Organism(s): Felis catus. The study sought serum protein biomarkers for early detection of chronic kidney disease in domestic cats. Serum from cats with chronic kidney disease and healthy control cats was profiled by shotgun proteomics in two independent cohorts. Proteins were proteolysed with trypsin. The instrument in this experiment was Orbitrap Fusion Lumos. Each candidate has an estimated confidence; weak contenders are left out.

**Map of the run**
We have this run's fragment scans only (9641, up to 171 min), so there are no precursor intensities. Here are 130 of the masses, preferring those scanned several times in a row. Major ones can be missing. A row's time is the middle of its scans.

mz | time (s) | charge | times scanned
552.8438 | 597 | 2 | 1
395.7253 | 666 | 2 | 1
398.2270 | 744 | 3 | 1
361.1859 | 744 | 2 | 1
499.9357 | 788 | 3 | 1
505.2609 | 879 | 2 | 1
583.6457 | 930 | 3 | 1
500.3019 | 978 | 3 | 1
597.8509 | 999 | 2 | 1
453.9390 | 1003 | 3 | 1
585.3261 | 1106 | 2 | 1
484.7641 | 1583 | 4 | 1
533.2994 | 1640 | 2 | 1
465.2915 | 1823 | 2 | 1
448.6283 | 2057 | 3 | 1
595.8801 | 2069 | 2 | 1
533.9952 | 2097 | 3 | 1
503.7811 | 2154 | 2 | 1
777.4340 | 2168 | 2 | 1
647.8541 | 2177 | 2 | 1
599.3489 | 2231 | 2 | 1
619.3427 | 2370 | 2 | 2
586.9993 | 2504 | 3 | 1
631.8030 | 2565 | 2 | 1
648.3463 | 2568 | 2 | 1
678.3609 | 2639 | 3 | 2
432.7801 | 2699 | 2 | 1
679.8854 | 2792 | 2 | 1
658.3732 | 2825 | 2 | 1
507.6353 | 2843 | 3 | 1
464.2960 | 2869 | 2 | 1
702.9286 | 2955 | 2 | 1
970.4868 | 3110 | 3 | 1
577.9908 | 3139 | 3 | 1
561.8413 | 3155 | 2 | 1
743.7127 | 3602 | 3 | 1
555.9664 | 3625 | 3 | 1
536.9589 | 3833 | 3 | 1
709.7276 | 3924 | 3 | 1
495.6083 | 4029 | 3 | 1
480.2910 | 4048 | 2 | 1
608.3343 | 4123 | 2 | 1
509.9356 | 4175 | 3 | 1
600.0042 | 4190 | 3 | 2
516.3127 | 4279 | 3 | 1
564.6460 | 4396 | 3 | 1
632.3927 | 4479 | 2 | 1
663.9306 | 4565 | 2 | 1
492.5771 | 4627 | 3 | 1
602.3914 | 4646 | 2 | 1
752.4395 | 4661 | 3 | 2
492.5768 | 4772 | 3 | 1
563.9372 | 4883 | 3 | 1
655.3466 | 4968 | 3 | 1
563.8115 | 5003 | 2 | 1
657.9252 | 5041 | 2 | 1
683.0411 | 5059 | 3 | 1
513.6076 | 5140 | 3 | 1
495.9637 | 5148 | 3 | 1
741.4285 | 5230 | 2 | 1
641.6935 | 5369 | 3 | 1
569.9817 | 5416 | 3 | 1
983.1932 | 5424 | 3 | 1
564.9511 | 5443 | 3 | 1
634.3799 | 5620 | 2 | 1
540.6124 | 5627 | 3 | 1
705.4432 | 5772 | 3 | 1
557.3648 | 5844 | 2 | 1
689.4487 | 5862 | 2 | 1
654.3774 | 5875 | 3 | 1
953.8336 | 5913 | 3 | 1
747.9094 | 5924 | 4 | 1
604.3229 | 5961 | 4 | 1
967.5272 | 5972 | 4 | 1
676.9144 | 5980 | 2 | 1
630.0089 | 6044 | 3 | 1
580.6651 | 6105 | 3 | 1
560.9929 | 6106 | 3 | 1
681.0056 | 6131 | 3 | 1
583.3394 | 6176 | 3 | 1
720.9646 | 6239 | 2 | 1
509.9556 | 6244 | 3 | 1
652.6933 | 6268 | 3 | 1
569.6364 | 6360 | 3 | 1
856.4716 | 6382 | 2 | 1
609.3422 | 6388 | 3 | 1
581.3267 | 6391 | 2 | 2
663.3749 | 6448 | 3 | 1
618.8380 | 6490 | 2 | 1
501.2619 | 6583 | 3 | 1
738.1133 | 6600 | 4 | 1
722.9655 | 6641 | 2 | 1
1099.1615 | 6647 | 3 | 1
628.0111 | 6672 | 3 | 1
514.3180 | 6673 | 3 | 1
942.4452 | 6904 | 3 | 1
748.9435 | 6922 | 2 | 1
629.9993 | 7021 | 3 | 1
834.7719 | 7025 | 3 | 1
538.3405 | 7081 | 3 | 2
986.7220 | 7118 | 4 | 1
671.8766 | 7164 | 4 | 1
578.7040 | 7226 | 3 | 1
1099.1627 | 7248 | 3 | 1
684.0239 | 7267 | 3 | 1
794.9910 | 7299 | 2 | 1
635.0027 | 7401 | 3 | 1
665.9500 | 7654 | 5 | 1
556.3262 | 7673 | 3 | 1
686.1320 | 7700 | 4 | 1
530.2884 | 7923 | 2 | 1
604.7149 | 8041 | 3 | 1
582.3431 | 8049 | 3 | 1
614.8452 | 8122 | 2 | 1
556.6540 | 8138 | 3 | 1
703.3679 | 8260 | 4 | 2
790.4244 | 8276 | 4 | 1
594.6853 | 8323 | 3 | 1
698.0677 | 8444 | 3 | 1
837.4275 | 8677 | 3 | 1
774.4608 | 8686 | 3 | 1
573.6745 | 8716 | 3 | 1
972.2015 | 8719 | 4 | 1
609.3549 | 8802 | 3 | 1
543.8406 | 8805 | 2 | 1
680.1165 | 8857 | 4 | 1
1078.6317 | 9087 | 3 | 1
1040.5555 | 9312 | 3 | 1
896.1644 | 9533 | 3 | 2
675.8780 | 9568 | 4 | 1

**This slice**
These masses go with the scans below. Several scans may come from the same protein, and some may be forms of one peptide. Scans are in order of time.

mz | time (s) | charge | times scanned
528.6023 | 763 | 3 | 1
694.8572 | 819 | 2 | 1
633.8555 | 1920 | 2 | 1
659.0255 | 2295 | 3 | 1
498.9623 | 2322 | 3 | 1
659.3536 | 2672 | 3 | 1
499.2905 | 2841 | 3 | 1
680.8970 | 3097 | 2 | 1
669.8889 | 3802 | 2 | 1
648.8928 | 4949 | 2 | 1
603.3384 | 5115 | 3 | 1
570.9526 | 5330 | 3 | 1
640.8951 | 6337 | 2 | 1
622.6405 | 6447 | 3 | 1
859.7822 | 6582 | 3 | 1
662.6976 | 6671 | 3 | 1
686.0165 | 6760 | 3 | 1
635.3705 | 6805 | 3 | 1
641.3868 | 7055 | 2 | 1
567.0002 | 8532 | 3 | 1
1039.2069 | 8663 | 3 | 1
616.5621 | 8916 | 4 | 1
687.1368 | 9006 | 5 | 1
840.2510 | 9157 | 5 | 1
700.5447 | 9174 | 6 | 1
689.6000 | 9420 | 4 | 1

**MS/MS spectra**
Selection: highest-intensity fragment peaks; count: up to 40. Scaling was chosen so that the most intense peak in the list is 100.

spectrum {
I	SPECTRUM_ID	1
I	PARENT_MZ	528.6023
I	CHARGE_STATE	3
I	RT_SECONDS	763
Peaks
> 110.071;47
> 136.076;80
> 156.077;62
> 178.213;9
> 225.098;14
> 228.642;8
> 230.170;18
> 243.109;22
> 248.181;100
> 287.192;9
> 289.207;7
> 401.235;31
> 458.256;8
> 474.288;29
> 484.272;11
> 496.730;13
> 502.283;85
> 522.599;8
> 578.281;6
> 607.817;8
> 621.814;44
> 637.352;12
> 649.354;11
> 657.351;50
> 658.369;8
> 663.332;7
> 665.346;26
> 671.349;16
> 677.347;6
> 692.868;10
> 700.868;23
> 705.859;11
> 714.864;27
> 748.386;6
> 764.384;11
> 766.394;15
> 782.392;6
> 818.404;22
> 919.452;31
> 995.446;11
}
Ranking: none found

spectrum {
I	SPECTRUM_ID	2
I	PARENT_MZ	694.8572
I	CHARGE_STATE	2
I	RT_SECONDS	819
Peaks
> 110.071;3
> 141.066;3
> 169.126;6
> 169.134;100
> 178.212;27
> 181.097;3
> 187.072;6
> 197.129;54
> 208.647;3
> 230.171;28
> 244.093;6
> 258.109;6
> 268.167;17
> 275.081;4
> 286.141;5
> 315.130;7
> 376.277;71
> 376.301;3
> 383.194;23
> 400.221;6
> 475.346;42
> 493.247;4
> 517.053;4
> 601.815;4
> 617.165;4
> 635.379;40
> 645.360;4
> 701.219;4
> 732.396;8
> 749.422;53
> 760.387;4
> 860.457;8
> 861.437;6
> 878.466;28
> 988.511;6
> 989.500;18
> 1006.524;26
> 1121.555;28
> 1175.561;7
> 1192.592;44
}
Ranking: no peptide assigned

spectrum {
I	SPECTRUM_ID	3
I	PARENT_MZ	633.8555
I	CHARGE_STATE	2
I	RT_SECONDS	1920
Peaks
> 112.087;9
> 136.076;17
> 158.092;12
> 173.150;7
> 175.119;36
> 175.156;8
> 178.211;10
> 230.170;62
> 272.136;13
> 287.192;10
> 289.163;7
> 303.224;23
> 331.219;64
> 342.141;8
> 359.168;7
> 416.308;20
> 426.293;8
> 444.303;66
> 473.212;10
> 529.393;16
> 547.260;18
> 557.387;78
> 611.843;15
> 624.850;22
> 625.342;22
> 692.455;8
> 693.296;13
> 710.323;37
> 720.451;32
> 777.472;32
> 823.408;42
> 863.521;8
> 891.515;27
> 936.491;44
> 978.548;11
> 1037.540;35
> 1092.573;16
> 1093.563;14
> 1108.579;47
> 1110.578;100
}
Ranking:
1. [+229.1629]-TIIYGNSNR | 0.99
Fragment matches: imm(R-NH3) (112.087); imm(Y) (136.076); y1-NH3 (158.092); y1 (175.119); cleaved tag (230.170); y2-NH3 (272.136); y2 (289.163); a1 (303.224); b1 (331.219); y3-NH3 (359.168); a2 (416.308); b2-H2O (426.293); b2 (444.303); y4-NH3 (473.212); a3 (529.393); y5 (547.260); b3 (557.387); p-H2O²⁺ (624.850); p-NH3²⁺ (625.342); a4 (692.455); y6-NH3 (693.296); y6 (710.323); b4 (720.451); b5 (777.472); y7 (823.408); a6 (863.521); b6 (891.515); y8 (936.491); b7 (978.548)

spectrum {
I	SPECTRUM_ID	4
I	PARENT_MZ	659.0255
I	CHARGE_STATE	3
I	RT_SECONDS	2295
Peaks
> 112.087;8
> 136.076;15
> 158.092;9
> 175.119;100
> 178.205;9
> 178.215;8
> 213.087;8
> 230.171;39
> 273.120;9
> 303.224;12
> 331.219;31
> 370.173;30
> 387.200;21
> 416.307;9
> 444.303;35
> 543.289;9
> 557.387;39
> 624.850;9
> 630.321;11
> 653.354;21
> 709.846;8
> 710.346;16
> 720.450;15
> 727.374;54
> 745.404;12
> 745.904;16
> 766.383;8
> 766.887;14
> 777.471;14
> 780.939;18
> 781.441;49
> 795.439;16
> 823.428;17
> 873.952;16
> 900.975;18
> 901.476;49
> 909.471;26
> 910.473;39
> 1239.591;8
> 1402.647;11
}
Relative to scan 3, the neutral mass is about 708.36 Da heavier. Shared peaks include scan 3's b1, b2, b3, b4, b5 and y1.
Ranking:
1. [+229.1629]-TIIYGNSNRPSGVPDR | 0.99
Fragment matches: imm(R-NH3) (112.087); imm(Y) (136.076); y1-NH3 (158.092); y1 (175.119); int. PD (213.087); cleaved tag (230.171); y2-NH3 (273.120); a1 (303.224); b1 (331.219); y3-NH3 (370.173); y3 (387.200); a2 (416.307); b2 (444.303); y5 (543.289); b3 (557.387); b9²⁺ (624.850); y6 (630.321); p-NH3³⁺ (653.354); y13²⁺ (709.846); y7-NH3 (710.346); b4 (720.450); y7 (727.374); b12²⁺ (745.404); b12²⁺ M+1 (745.904); y14²⁺ (766.383); y14²⁺ M+1 (766.887); b5 (777.471); b15²⁺ (900.975)

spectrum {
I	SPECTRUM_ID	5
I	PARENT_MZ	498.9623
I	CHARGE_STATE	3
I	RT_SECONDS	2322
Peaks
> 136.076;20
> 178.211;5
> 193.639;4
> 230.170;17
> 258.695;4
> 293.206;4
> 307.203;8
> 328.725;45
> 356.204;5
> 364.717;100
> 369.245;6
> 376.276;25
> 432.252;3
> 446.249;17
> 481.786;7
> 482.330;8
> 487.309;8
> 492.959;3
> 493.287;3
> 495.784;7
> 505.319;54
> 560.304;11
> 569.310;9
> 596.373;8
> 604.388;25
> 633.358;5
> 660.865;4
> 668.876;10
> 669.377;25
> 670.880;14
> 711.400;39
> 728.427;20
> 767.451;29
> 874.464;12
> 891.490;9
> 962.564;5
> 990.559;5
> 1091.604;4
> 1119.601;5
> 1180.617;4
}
Ranking:
1. [+229.1629]-RINDYVEK[+229.1629] | 0.99
Fragment matches: imm(Y) (136.076); b1²⁺ (193.639); cleaved tag (230.170); b3²⁺ (307.203); b4-NH3²⁺ (356.204); b4²⁺ (364.717); y1 (376.276); b5²⁺ (446.249); b2-NH3 (482.330); y2-H2O (487.309); p-H2O³⁺ (492.959); p-NH3³⁺ (493.287); b6²⁺ (495.784); y2 (505.319); b7²⁺ (560.304); b3-NH3 (596.373); y3 (604.388); b4-NH3 (711.400); b4 (728.427); y4 (767.451); b5-NH3 (874.464); b5 (891.490); a6 (962.564); b6 (990.559); y7-H2O (1091.604); b7 (1119.601)

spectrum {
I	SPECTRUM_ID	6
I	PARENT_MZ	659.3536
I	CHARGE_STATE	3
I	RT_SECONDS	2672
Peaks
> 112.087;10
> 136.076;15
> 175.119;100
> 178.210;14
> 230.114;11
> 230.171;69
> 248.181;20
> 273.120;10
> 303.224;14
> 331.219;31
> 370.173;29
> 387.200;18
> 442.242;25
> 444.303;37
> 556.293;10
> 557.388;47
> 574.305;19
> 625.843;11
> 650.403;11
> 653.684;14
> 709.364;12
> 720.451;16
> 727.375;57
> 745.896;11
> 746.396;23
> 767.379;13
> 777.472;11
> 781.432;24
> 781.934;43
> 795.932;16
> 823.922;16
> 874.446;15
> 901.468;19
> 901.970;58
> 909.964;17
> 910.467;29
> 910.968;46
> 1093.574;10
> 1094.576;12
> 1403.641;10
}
Compared with scan 4, this peptide measures about 0.98 Da heavier. The peaks in common include scan 4's b1, b2, b3, b4, b5, y1, y3 and y7. Moved by the same mass, divided by the ion's charge: that scan's b12²⁺ to 745.896, b15²⁺ to 901.468.
Ranking:
1. [+229.1629]-TIIYGNSN[+0.9840]RPSGVPDR | 0.95
Fragment matches: imm(R-NH3) (112.087); imm(Y) (136.076); y1 (175.119); cleaved tag (230.171); y2-NH3 (273.120); a1 (303.224); b1 (331.219); y3-NH3 (370.173); y3 (387.200); y8²⁺ (442.242); b2 (444.303); b3 (557.388); p-NH3³⁺ (653.684); y7-H2O (709.364); b4 (720.451); y7 (727.375); b12²⁺ (745.896); b5 (777.472); b15²⁺ (901.468); b8 (1093.574); b8 M+1 (1094.576)

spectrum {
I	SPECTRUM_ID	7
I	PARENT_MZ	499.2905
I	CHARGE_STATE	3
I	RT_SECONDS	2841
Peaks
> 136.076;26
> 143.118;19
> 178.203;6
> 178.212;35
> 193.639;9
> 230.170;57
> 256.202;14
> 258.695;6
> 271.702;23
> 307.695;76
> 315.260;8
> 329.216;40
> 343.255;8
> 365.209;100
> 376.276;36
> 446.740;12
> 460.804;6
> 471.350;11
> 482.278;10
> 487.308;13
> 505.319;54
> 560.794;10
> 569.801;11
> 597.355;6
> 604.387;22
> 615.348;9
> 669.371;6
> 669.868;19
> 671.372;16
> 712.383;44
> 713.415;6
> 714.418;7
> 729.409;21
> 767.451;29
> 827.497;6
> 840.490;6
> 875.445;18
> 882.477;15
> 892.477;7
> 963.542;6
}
Compared with scan 5, this peptide measures about 0.98 Da heavier. Shared peaks include that scan's b1²⁺, y1, y2, y3 and y4. Shifted by that mass, divided by the ion's charge: that scan's b3²⁺ to 307.695, b4 to 729.409, b4²⁺ to 365.209, b5 to 892.477, b5²⁺ to 446.740.
Ranking:
1. [+229.1629]-RIN[+0.9840]DYVEK[+229.1629] | 0.98
Fragment matches: imm(Y) (136.076); b1²⁺ (193.639); cleaved tag (230.170); b3²⁺ (307.695); b4²⁺ (365.209); y1 (376.276); b5²⁺ (446.740); y2-H2O (487.308); y2 (505.319); b7²⁺ (560.794); b3-NH3 (597.355); y3 (604.387); b4-NH3 (712.383); b4 (729.409); y4 (767.451); b5-NH3 (875.445); y5 (882.477); b5 (892.477)

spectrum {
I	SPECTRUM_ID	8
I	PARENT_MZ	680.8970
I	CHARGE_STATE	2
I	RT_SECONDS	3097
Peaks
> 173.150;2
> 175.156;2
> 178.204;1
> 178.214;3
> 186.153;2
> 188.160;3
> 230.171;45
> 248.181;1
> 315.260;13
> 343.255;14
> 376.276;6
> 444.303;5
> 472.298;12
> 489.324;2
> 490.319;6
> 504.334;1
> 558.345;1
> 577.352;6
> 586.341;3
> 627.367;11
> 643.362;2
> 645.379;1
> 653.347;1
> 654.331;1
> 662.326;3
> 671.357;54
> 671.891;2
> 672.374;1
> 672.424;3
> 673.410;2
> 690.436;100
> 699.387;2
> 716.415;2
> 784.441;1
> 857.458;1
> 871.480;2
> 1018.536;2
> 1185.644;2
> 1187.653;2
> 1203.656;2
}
Ranking:
1. [+229.1629]-SQPELSGGK[+229.1629] | 0.60
Fragment matches: cleaved tag (230.171); y1 (376.276); y3 (490.319); y4 (577.352); a4 (643.362); b4-H2O (653.347); b4-NH3 (654.331); b4 (671.357); p-H2O²⁺ (671.891); y5-H2O (672.424); y5-NH3 (673.410); y5 (690.436); b5 (784.441); b6 (871.480)

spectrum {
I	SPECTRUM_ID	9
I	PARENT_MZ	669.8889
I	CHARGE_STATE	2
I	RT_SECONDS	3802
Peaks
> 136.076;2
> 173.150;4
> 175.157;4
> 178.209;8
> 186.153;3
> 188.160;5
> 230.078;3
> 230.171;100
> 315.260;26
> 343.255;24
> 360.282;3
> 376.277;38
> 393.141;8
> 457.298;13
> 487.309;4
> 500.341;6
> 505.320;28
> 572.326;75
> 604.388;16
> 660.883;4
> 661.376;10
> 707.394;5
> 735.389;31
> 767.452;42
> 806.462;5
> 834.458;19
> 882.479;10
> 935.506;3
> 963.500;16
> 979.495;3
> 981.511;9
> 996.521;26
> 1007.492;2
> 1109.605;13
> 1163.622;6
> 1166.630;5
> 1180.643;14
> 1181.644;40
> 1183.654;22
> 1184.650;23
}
Relative to scan 5, this peptide measures about 156.10 Da lighter. Shared peaks include scan 5's y1, y2, y3 and y4. Moved by the same mass: scan 5's b4 to 572.326 (b3 here), b5 to 735.389 (b4 here), b6 to 834.458 (b5 here), b7 to 963.500 (b6 here).
Ranking:
1. [+229.1629]-INDYVEK[+229.1629] | 0.99
Fragment matches: imm(Y) (136.076); int. ND (230.078); cleaved tag (230.171); a1 (315.260); b1 (343.255); y1 (376.277); int. NDY (393.141); b2 (457.298); y2-H2O (487.309); y2 (505.320); b3 (572.326); y3 (604.388); p-H2O²⁺ (660.883); p-NH3²⁺ (661.376); a4 (707.394); b4 (735.389); y4 (767.452); a5 (806.462); b5 (834.458); y5 (882.479); a6 (935.506); b6 (963.500); y6-NH3 (979.495); y6 (996.521)

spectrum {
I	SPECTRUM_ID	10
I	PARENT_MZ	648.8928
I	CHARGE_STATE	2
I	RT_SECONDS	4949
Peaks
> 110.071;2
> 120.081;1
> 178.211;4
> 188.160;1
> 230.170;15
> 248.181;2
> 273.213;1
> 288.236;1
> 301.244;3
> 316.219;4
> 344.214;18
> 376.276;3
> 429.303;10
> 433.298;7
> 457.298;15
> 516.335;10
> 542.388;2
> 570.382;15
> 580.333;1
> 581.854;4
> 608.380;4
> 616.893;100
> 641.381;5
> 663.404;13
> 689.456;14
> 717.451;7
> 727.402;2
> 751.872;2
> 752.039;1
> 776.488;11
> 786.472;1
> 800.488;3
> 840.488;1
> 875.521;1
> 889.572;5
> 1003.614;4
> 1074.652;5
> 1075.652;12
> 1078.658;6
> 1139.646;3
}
Ranking:
1. [+229.1629]-NILFM[+15.9949]GK[+229.1629] | 0.99
Fragment matches: imm(F) (120.081); cleaved tag (230.170); a1 (316.219); b1 (344.214); y1 (376.276); a2 (429.303); y2 (433.298); b2 (457.298); y3-CH4SO (516.335); a3 (542.388); b3 (570.382); y3 (580.333); p-CH4SO²⁺ (616.893); y4-CH4SO (663.404); a4 (689.456); b4 (717.451); y4 (727.402); y5-CH4SO (776.488); b5-CH4SO (800.488); y5 (840.488); y6-CH4SO (889.572)

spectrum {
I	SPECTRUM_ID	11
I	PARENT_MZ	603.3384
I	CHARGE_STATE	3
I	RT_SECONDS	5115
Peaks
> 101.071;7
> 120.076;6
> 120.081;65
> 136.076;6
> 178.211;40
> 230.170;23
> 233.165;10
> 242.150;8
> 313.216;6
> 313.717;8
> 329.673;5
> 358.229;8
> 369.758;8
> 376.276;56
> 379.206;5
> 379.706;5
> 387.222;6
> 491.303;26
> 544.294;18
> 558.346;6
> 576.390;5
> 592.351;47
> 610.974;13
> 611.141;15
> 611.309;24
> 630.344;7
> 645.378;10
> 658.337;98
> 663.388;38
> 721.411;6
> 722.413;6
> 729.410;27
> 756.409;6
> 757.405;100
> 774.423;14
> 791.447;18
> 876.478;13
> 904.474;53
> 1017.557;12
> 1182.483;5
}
Ranking:
1. [+229.1629]-QGENVFLQATDK[+229.1629] | 0.99
Fragment matches: imm(Q) (101.071); imm(F) (120.081); cleaved tag (230.170); int. LQ (242.150); b1 (358.229); y1 (376.276); y5-H2O²⁺ (387.222); y2 (491.303); b3 (544.294); y3 (592.351); a4 (630.344); y4-H2O (645.378); b4 (658.337); y4 (663.388); a5 (729.410); b5 (757.405); y5-NH3 (774.423); y5 (791.447); a6 (876.478); b6 (904.474); b7 (1017.557)

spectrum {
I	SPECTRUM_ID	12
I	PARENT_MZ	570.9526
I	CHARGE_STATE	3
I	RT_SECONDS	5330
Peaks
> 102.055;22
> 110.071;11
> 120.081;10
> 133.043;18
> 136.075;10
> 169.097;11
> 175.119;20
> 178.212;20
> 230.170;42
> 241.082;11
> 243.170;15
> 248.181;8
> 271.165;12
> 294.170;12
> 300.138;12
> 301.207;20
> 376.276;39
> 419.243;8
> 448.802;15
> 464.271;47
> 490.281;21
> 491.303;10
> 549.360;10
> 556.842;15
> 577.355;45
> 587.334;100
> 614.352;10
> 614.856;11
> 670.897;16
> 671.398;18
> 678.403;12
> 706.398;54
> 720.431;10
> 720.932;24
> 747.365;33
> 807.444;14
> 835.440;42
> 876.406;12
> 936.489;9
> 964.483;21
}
Ranking:
1. [+229.1629]-AYLEEEC[+57.0215]PAMLR | 0.99
Fragment matches: imm(E) (102.055); imm(C(cam)) (133.043); imm(Y) (136.075); int. PA (169.097); y1 (175.119); cleaved tag (230.170); y5²⁺ (294.170); int. PAM (300.138); b1 (301.207); y3 (419.243); b2 (464.271); y4 (490.281); a3 (549.360); b3 (577.355); y5 (587.334); a4 (678.403); b4 (706.398); y6 (747.365); a5 (807.444); b5 (835.440); y7 (876.406); a6 (936.489); b6 (964.483)

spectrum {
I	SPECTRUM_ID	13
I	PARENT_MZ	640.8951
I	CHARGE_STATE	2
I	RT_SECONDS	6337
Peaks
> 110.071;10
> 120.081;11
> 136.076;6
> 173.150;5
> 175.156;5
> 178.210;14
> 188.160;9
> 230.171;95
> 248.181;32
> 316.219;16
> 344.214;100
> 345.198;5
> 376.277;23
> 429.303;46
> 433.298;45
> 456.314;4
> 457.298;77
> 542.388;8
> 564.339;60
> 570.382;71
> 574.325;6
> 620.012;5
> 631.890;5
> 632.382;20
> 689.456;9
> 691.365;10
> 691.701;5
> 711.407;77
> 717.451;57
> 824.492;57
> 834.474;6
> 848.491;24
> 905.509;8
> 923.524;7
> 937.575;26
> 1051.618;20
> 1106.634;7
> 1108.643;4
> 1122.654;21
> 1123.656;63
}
Relative to scan 10, this peptide measures about 16.00 Da lighter. Shared peaks include scan 10's b1, b2, b3, b4, y1 and y2. Shifted by that mass: scan 10's y3 to 564.339, y4 to 711.407, y5 to 824.492.
Ranking:
1. [+229.1629]-NILFMGK[+229.1629] | 0.99
Fragment matches: imm(F) (120.081); cleaved tag (230.171); a1 (316.219); b1 (344.214); y1 (376.277); a2 (429.303); y2 (433.298); b2 (457.298); a3 (542.388); y3 (564.339); b3 (570.382); p-H2O²⁺ (631.890); p-NH3²⁺ (632.382); a4 (689.456); y4 (711.407); b4 (717.451); y5 (824.492); b5 (848.491); b6 (905.509); y6 (937.575)

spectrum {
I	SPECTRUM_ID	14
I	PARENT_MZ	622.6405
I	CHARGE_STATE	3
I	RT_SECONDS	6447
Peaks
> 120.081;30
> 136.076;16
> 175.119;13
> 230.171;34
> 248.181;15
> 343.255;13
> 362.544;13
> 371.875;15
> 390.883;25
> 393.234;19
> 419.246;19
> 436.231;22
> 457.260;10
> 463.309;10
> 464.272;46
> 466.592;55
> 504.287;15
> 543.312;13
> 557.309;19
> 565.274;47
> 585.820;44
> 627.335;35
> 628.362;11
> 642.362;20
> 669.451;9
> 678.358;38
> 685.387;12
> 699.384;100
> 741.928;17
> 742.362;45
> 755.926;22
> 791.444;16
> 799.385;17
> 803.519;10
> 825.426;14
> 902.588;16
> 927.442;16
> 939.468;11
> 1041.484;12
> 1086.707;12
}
Ranking:
1. [+229.1629]-YAYDGQNFIEFNR | 0.99
Fragment matches: imm(F) (120.081); imm(Y) (136.076); y1 (175.119); cleaved tag (230.171); b1 (393.234); y3 (436.231); b2 (464.272); y4 (565.274); b3 (627.335); y5 (678.358); b4 (742.362); b5 (799.385); y6 (825.426); b6 (927.442); y7 (939.468); b7 (1041.484)

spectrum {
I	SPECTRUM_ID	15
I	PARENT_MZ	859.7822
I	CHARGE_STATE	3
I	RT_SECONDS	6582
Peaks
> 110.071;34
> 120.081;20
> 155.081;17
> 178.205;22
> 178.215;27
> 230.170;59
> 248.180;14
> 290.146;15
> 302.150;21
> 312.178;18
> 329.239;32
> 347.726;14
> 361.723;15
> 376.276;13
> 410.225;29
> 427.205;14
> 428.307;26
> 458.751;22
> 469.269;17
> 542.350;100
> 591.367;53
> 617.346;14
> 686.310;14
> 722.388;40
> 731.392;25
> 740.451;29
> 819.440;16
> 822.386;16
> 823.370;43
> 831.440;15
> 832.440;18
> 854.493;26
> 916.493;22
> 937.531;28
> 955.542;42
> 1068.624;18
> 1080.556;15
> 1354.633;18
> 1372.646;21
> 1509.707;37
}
Ranking:
1. [+229.1629]-VVNPTNTIPGFLNSAPSPDDRH | 0.90
Fragment matches: imm(H) (110.071); imm(F) (120.081); int. PG (155.081); cleaved tag (230.170); int. PGF (302.150); y2 (312.178); b1 (329.239); y3 (427.205); b2 (428.307); b3 (542.350); b5 (740.451); y7 (823.370); b6 (854.493); b7-H2O (937.531); b7 (955.542); b8 (1068.624); y14 (1509.707)

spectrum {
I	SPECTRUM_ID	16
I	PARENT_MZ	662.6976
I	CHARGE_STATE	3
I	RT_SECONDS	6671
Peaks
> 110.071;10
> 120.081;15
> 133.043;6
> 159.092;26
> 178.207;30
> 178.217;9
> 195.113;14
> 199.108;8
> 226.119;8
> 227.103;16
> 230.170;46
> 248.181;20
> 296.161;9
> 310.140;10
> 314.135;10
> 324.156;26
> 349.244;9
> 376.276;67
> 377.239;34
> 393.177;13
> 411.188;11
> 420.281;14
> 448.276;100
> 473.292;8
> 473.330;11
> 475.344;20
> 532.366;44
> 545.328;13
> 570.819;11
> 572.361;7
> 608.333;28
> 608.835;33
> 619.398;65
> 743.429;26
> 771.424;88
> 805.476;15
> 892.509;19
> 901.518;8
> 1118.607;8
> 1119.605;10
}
Ranking:
1. [+229.1629]-FAPPEPPESWSGVK[+229.1629] | 0.99
Fragment matches: imm(F) (120.081); imm(W) (159.092); int. PP (195.113); int. PE-CO (199.108); int. PE (227.103); cleaved tag (230.170); int. PES (314.135); int. PPE (324.156); a1 (349.244); y1 (376.276); b1 (377.239); int. PPES (411.188); a2 (420.281); b2 (448.276); y2 (475.344); y3 (532.366); b3 (545.328); y9²⁺ (608.333); y9²⁺ M+1 (608.835); y4 (619.398); a5 (743.429); b5 (771.424); y5 (805.476); y6 (892.509); y8 (1118.607); y8 M+1 (1119.605)

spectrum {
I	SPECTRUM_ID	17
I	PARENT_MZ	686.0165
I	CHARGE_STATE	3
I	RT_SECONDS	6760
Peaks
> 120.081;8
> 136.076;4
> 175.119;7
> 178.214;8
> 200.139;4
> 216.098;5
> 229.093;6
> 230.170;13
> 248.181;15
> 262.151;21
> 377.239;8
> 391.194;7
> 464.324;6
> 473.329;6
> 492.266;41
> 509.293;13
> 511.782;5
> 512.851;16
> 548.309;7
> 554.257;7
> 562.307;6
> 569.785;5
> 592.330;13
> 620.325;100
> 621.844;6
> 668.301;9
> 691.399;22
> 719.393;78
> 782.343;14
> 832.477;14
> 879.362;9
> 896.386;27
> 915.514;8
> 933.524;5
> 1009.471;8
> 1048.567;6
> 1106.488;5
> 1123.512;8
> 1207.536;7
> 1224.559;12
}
Ranking:
1. [+229.1629]-FDQVITNLNNNYESR | 0.99
Fragment matches: imm(F) (120.081); imm(Y) (136.076); y1 (175.119); int. TN (216.098); int. NN (229.093); cleaved tag (230.170); y2 (262.151); b1 (377.239); y3 (391.194); b2 (492.266); y4 (554.257); a3 (592.330); b3 (620.325); y5 (668.301); a4 (691.399); b4 (719.393); y6 (782.343); b5 (832.477); y7-NH3 (879.362); y7 (896.386); b6-H2O (915.514); b6 (933.524); y8 (1009.471); y9-NH3 (1106.488); y9 (1123.512); y10-NH3 (1207.536); y10 (1224.559)

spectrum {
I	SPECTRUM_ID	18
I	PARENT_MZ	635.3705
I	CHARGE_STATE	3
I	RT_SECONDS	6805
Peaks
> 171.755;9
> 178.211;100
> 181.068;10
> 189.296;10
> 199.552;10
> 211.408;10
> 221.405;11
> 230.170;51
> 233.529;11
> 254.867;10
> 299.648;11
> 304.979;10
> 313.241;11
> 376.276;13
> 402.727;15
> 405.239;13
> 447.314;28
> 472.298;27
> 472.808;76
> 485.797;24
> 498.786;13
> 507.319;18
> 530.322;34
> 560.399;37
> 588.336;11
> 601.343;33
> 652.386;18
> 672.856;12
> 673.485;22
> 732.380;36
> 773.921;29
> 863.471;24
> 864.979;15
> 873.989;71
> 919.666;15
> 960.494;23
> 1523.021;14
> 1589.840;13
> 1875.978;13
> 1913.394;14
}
Ranking:
1. [+229.1629]-LEEMLN[+0.9840]RDILAK[+229.1629] | 0.99
Fragment matches: cleaved tag (230.170); y1 (376.276); y2 (447.314); b2 (472.298); y6²⁺ (472.808); y7²⁺ (530.322); y3 (560.399); b3 (601.343); y9²⁺ (652.386); b9²⁺ (672.856); y4 (673.485); b4 (732.380); b6 (960.494)

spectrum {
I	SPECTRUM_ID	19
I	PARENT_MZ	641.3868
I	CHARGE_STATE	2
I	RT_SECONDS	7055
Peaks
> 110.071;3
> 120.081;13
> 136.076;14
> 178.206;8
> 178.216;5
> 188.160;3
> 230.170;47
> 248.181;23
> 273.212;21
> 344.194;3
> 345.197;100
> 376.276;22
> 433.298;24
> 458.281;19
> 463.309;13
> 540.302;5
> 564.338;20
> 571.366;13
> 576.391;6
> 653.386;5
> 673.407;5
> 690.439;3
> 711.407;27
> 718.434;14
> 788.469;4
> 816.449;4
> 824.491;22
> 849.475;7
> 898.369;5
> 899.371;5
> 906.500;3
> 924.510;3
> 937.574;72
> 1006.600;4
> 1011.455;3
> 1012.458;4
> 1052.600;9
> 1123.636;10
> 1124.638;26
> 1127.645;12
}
Against scan 13, the neutral mass is about 0.98 Da heavier. The peaks in common include scan 13's y1, y2, y3, y4, y5 and y6. Shifted by that mass: that scan's b1 to 345.197, b2 to 458.281, b3 to 571.366, b4 to 718.434, b5 to 849.475.
Ranking:
1. [+229.1629]-N[+0.9840]ILFMGK[+229.1629] | 0.99
Fragment matches: imm(F) (120.081); cleaved tag (230.170); b1 (345.197); y1 (376.276); y2 (433.298); b2 (458.281); y3 (564.338); b3 (571.366); a4 (690.439); y4 (711.407); b4 (718.434); y5 (824.491); b5 (849.475); b6 (906.500); y6 (937.574)

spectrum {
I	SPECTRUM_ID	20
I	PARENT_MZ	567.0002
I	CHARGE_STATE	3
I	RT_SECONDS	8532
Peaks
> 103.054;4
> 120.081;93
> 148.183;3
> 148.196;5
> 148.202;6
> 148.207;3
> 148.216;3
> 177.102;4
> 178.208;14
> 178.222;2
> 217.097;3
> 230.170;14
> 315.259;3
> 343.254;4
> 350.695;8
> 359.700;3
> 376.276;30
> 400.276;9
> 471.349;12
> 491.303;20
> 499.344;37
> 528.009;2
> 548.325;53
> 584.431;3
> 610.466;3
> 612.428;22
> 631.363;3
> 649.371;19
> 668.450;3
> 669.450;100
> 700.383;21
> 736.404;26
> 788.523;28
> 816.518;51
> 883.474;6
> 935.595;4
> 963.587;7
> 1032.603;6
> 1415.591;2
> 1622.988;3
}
Ranking:
1. [+229.1629]-LGVLGFFSTGDK[+229.1629] | 0.99
Fragment matches: imm(F) (120.081); cleaved tag (230.170); a1 (315.259); b1 (343.254); y5-H2O²⁺ (359.700); y1 (376.276); b2 (400.276); a3 (471.349); y2 (491.303); b3 (499.344); y3 (548.325); a4 (584.431); b4 (612.428); y4-H2O (631.363); y4 (649.371); b5 (669.450); y5 (736.404); a6 (788.523); b6 (816.518); y6 (883.474); a7 (935.595); b7 (963.587); b8-H2O (1032.603)

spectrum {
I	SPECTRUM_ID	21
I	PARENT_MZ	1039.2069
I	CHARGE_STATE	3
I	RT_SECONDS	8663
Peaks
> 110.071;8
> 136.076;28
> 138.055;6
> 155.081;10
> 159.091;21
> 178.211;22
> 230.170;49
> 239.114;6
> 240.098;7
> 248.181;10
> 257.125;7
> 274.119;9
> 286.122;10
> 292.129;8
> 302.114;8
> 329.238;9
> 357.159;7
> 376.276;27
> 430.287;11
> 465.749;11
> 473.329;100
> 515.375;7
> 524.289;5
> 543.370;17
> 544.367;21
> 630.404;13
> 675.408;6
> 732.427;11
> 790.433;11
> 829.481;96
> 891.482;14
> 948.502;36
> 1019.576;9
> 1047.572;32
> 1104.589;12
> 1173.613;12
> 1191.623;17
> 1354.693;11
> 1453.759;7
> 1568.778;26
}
Ranking:
1. [+229.1629]-VTISC[+57.0215]TGVGSYVDWYQQIPGMAPK[+229.1629] | 0.99
Fragment matches: imm(Y) (136.076); int. PG (155.081); imm(W) (159.091); cleaved tag (230.170); int. QQ (257.125); int. DW-CO (274.119); int. PGM (286.122); int. YQ (292.129); int. DW (302.114); b1 (329.238); int. PGMA (357.159); y1 (376.276); b2 (430.287); y2 (473.329); a3 (515.375); b3 (543.370); y3 (544.367); b4 (630.404); y4 (675.408); y5 (732.427); b5 (790.433); y6 (829.481); b6 (891.482); b7 (948.502); a8 (1019.576); b8 (1047.572); b9 (1104.589); b10-H2O (1173.613); b10 (1191.623); b11 (1354.693); b12 (1453.759); b13 (1568.778)

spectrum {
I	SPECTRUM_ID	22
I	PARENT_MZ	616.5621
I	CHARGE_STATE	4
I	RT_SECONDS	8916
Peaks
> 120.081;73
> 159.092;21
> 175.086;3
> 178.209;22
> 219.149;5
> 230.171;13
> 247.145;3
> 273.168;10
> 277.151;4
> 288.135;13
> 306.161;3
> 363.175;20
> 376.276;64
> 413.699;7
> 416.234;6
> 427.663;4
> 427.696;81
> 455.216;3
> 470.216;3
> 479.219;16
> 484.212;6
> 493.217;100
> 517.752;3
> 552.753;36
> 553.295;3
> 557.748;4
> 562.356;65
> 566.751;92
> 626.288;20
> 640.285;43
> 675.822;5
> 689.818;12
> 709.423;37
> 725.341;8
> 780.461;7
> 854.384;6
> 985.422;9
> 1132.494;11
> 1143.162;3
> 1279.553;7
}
Ranking:
1. [+229.1629]-ADHGDEMFFVFGTAFWK[+229.1629] | 0.99
Fragment matches: imm(F) (120.081); imm(W) (159.092); int. FV-CO (219.149); cleaved tag (230.171); int. FV (247.145); y2-NH3²⁺ (273.168); b3²⁺ (277.151); b5²⁺ (363.175); y1 (376.276); b2 (416.234); b6²⁺ (427.696); b7-H2O²⁺ (484.212); b7²⁺ (493.217); b3 (553.295); b8-H2O²⁺ (557.748); y2 (562.356); b8²⁺ (566.751); b9²⁺ (640.285); b10²⁺ (689.818); y3 (709.423); b5 (725.341); y4 (780.461); b6 (854.384); b7 (985.422); b8 (1132.494); b9 (1279.553)

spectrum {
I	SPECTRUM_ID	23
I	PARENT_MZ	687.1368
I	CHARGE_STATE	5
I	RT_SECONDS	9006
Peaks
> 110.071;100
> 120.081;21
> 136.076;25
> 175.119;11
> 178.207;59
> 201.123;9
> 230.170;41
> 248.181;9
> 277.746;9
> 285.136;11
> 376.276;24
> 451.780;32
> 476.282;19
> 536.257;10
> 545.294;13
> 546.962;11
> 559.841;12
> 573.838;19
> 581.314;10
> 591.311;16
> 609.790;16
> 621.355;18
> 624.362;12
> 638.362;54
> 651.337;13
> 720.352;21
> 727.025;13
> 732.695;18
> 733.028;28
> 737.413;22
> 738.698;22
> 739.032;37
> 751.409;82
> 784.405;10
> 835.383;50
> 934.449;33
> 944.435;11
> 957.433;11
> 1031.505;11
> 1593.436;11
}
Ranking:
1. [+229.1629]-WEK[+229.1629]PFEPEHTTEEDFHVDEDTTVR | 0.99
Fragment matches: imm(H) (110.071); imm(F) (120.081); y1 (175.119); int. TV (201.123); cleaved tag (230.170); int. FH (285.136); b3²⁺ (451.780); y4 (476.282); y9²⁺ (536.257); b2 (545.294); b9³⁺ (546.962); b5²⁺ (573.838); y5 (591.311); y10²⁺ (609.790); b6²⁺ (638.362); y6 (720.352); b14³⁺ (738.698); b14³⁺ M+1 (739.032); b8²⁺ (751.409); y7 (835.383); y8 (934.449)

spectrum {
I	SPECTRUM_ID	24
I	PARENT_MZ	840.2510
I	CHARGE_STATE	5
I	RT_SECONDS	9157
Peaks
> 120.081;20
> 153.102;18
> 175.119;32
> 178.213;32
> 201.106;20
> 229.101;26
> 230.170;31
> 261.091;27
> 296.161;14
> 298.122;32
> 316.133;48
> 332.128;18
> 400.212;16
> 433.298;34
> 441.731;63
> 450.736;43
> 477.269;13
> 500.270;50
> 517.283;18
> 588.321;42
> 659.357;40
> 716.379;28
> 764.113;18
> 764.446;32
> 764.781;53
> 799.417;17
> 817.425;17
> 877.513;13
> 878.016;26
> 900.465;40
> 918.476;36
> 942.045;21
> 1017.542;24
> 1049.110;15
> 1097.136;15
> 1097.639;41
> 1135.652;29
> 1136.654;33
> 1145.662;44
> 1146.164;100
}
Ranking:
1. [+229.1629]-GTEAAGTTVMEAIPMSMPPTIQFNK[+229.1629]PFVIILYDR | 0.90
Fragment matches: imm(F) (120.081); y1 (175.119); cleaved tag (230.170); int. PPT (296.161); int. PMS-H2O (298.122); int. PMS (316.133); int. MEA (332.128); b3 (517.283); b4 (588.321); b5 (659.357); b6 (716.379); y17³⁺ (764.113); y17³⁺ M+1 (764.446); y17³⁺ M+2 (764.781); b7-H2O (799.417); b7 (817.425); y12²⁺ (877.513); y12²⁺ M+1 (878.016); b8-H2O (900.465); b8 (918.476); b9 (1017.542); y16²⁺ (1097.136); y9 (1135.652); y17-H2O²⁺ (1136.654); y17²⁺ (1145.662); y17²⁺ M+1 (1146.164)

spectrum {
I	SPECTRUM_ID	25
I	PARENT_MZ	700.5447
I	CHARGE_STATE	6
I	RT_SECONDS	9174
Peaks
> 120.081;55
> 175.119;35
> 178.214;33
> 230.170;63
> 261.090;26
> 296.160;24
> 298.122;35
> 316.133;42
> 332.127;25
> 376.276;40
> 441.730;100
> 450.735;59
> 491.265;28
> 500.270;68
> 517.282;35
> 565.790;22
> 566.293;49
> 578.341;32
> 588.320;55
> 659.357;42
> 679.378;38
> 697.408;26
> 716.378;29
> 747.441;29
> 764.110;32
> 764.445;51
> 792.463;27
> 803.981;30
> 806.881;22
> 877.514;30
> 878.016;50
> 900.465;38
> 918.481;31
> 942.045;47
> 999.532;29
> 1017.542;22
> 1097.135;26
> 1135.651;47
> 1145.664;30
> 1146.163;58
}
Ranking:
1. [+229.1629]-GTEAAGTTVMEAIPMSMPPTIQFNK[+229.1629]PFVIILYDR selected as M+1 | 0.90
Fragment matches: imm(F) (120.081); y1 (175.119); cleaved tag (230.170); int. ME (261.090); int. PPT (296.160); int. PMS-H2O (298.122); int. PMS (316.133); int. MEA (332.127); b3 (517.282); y4 (566.293); b4 (588.320); b5 (659.357); y5 (679.378); b6 (716.378); y17³⁺ (764.110); y17³⁺ M+1 (764.445); y6 (792.463); y11²⁺ (803.981); y12²⁺ (877.514); y12²⁺ M+1 (878.016); b8-H2O (900.465); b8 (918.481); b9-H2O (999.532); b9 (1017.542); y16²⁺ (1097.135); y9 (1135.651); y17²⁺ (1145.664); y17²⁺ M+1 (1146.163)

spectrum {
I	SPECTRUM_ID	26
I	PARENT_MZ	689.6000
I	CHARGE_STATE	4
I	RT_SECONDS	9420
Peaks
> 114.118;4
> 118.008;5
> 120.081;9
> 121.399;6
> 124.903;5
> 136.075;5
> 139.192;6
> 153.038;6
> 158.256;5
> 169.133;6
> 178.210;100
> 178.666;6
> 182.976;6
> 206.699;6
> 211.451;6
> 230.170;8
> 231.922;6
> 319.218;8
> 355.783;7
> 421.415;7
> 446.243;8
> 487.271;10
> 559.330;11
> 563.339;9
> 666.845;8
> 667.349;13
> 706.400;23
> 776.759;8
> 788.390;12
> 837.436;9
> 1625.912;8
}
Ranking:
1. [+229.1629]-ESIFMETLQDIMDYYK[+229.1629]DR | 0.90
Fragment matches: imm(F) (120.081); imm(Y) (136.075); cleaved tag (230.170); b2 (446.243); y5²⁺ (487.271); b3 (559.330); y8²⁺ (666.845); y8²⁺ M+1 (667.349); b4 (706.400); y10²⁺ (788.390); b5 (837.436)

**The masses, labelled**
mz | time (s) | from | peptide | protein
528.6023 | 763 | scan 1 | unknown | -
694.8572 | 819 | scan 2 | unknown | -
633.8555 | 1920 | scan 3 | [+229.1629]-TIIYGNSNR | Ig lambda variable (A0A291NH92)
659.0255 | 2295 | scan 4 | [+229.1629]-TIIYGNSNRPSGVPDR | Ig lambda variable (A0A291NH92)
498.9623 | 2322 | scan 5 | [+229.1629]-RINDYVEK[+229.1629] | SERPINA4
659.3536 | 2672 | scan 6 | [+229.1629]-TIIYGNSN[+0.9840]RPSGVPDR | Ig lambda variable (A0A291NH92)
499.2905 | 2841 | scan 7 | [+229.1629]-RIN[+0.9840]DYVEK[+229.1629] | SERPINA4
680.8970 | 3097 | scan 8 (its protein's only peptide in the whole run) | [+229.1629]-SQPELSGGK[+229.1629] (uncertain) | PEX5L, if the peptide is right (rests on one peptide)
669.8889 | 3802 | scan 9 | [+229.1629]-INDYVEK[+229.1629] | SERPINA4
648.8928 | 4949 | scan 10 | [+229.1629]-NILFM[+15.9949]GK[+229.1629] | SERPINA4
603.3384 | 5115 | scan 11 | [+229.1629]-QGENVFLQATDK[+229.1629] | ADIA
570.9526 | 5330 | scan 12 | [+229.1629]-AYLEEEC[+57.0215]PAMLR | AZGP1
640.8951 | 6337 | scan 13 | [+229.1629]-NILFMGK[+229.1629] | SERPINA4
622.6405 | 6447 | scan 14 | [+229.1629]-YAYDGQNFIEFNR | AZGP1
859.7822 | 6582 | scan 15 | [+229.1629]-VVNPTNTIPGFLNSAPSPDDRH | SERPINA4
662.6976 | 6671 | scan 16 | [+229.1629]-FAPPEPPESWSGVK[+229.1629] | CES2
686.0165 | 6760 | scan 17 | [+229.1629]-FDQVITNLNNNYESR | ADIA
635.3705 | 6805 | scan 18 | [+229.1629]-LEEMLN[+0.9840]RDILAK[+229.1629] | SERPINA4
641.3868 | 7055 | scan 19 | [+229.1629]-N[+0.9840]ILFMGK[+229.1629] | SERPINA4
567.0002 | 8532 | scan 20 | [+229.1629]-LGVLGFFSTGDK[+229.1629] | CES2
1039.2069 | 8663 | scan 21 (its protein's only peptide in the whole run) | [+229.1629]-VTISC[+57.0215]TGVGSYVDWYQQIPGMAPK[+229.1629] | Ig lambda variable (A0A291NHB2) (rests on one peptide)
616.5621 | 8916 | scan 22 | [+229.1629]-ADHGDEMFFVFGTAFWK[+229.1629] | CES2
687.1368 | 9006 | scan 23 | [+229.1629]-WEK[+229.1629]PFEPEHTTEEDFHVDEDTTVR | SERPINA4
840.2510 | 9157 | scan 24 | [+229.1629]-GTEAAGTTVMEAIPMSMPPTIQFNK[+229.1629]PFVIILYDR | SERPINA4
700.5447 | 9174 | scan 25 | [+229.1629]-GTEAAGTTVMEAIPMSMPPTIQFNK[+229.1629]PFVIILYDR selected as M+1 | SERPINA4
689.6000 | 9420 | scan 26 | [+229.1629]-ESIFMETLQDIMDYYK[+229.1629]DR | AZGP1

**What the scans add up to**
- Scans 3, 4 and 6: 2 peptides of Ig lambda variable (A0A291NH92). These scans cover residues 61-76 of its 185 residues.
- Scans 5, 7, 9, 10, 13, 15, 18, 19, 23, 24 and 25: 7 peptides of Serpin domain-containing protein (SERPINA4, A0ABI7Y024). These scans cover residues 247-254, 285-308, 354-365, 435-468 and 472-500 of its 500 residues.
- Scans 11 and 17: 2 peptides of Adiponectin A (ADIA, A0A3B0IPC1). These scans cover residues 143-157 and 219-230 of its 254 residues.
- Scans 12, 14 and 26: 3 peptides of Ig-like domain-containing protein (AZGP1, A0ABI7WDX1). These scans cover residues 94-111, 137-149 and 180-191 of its 296 residues.
- Scans 16, 20 and 22: 3 peptides of Carboxylic ester hydrolase (CES2, A0ABI7W7D5). These scans cover residues 92-105, 198-209 and 472-488 of its 611 residues.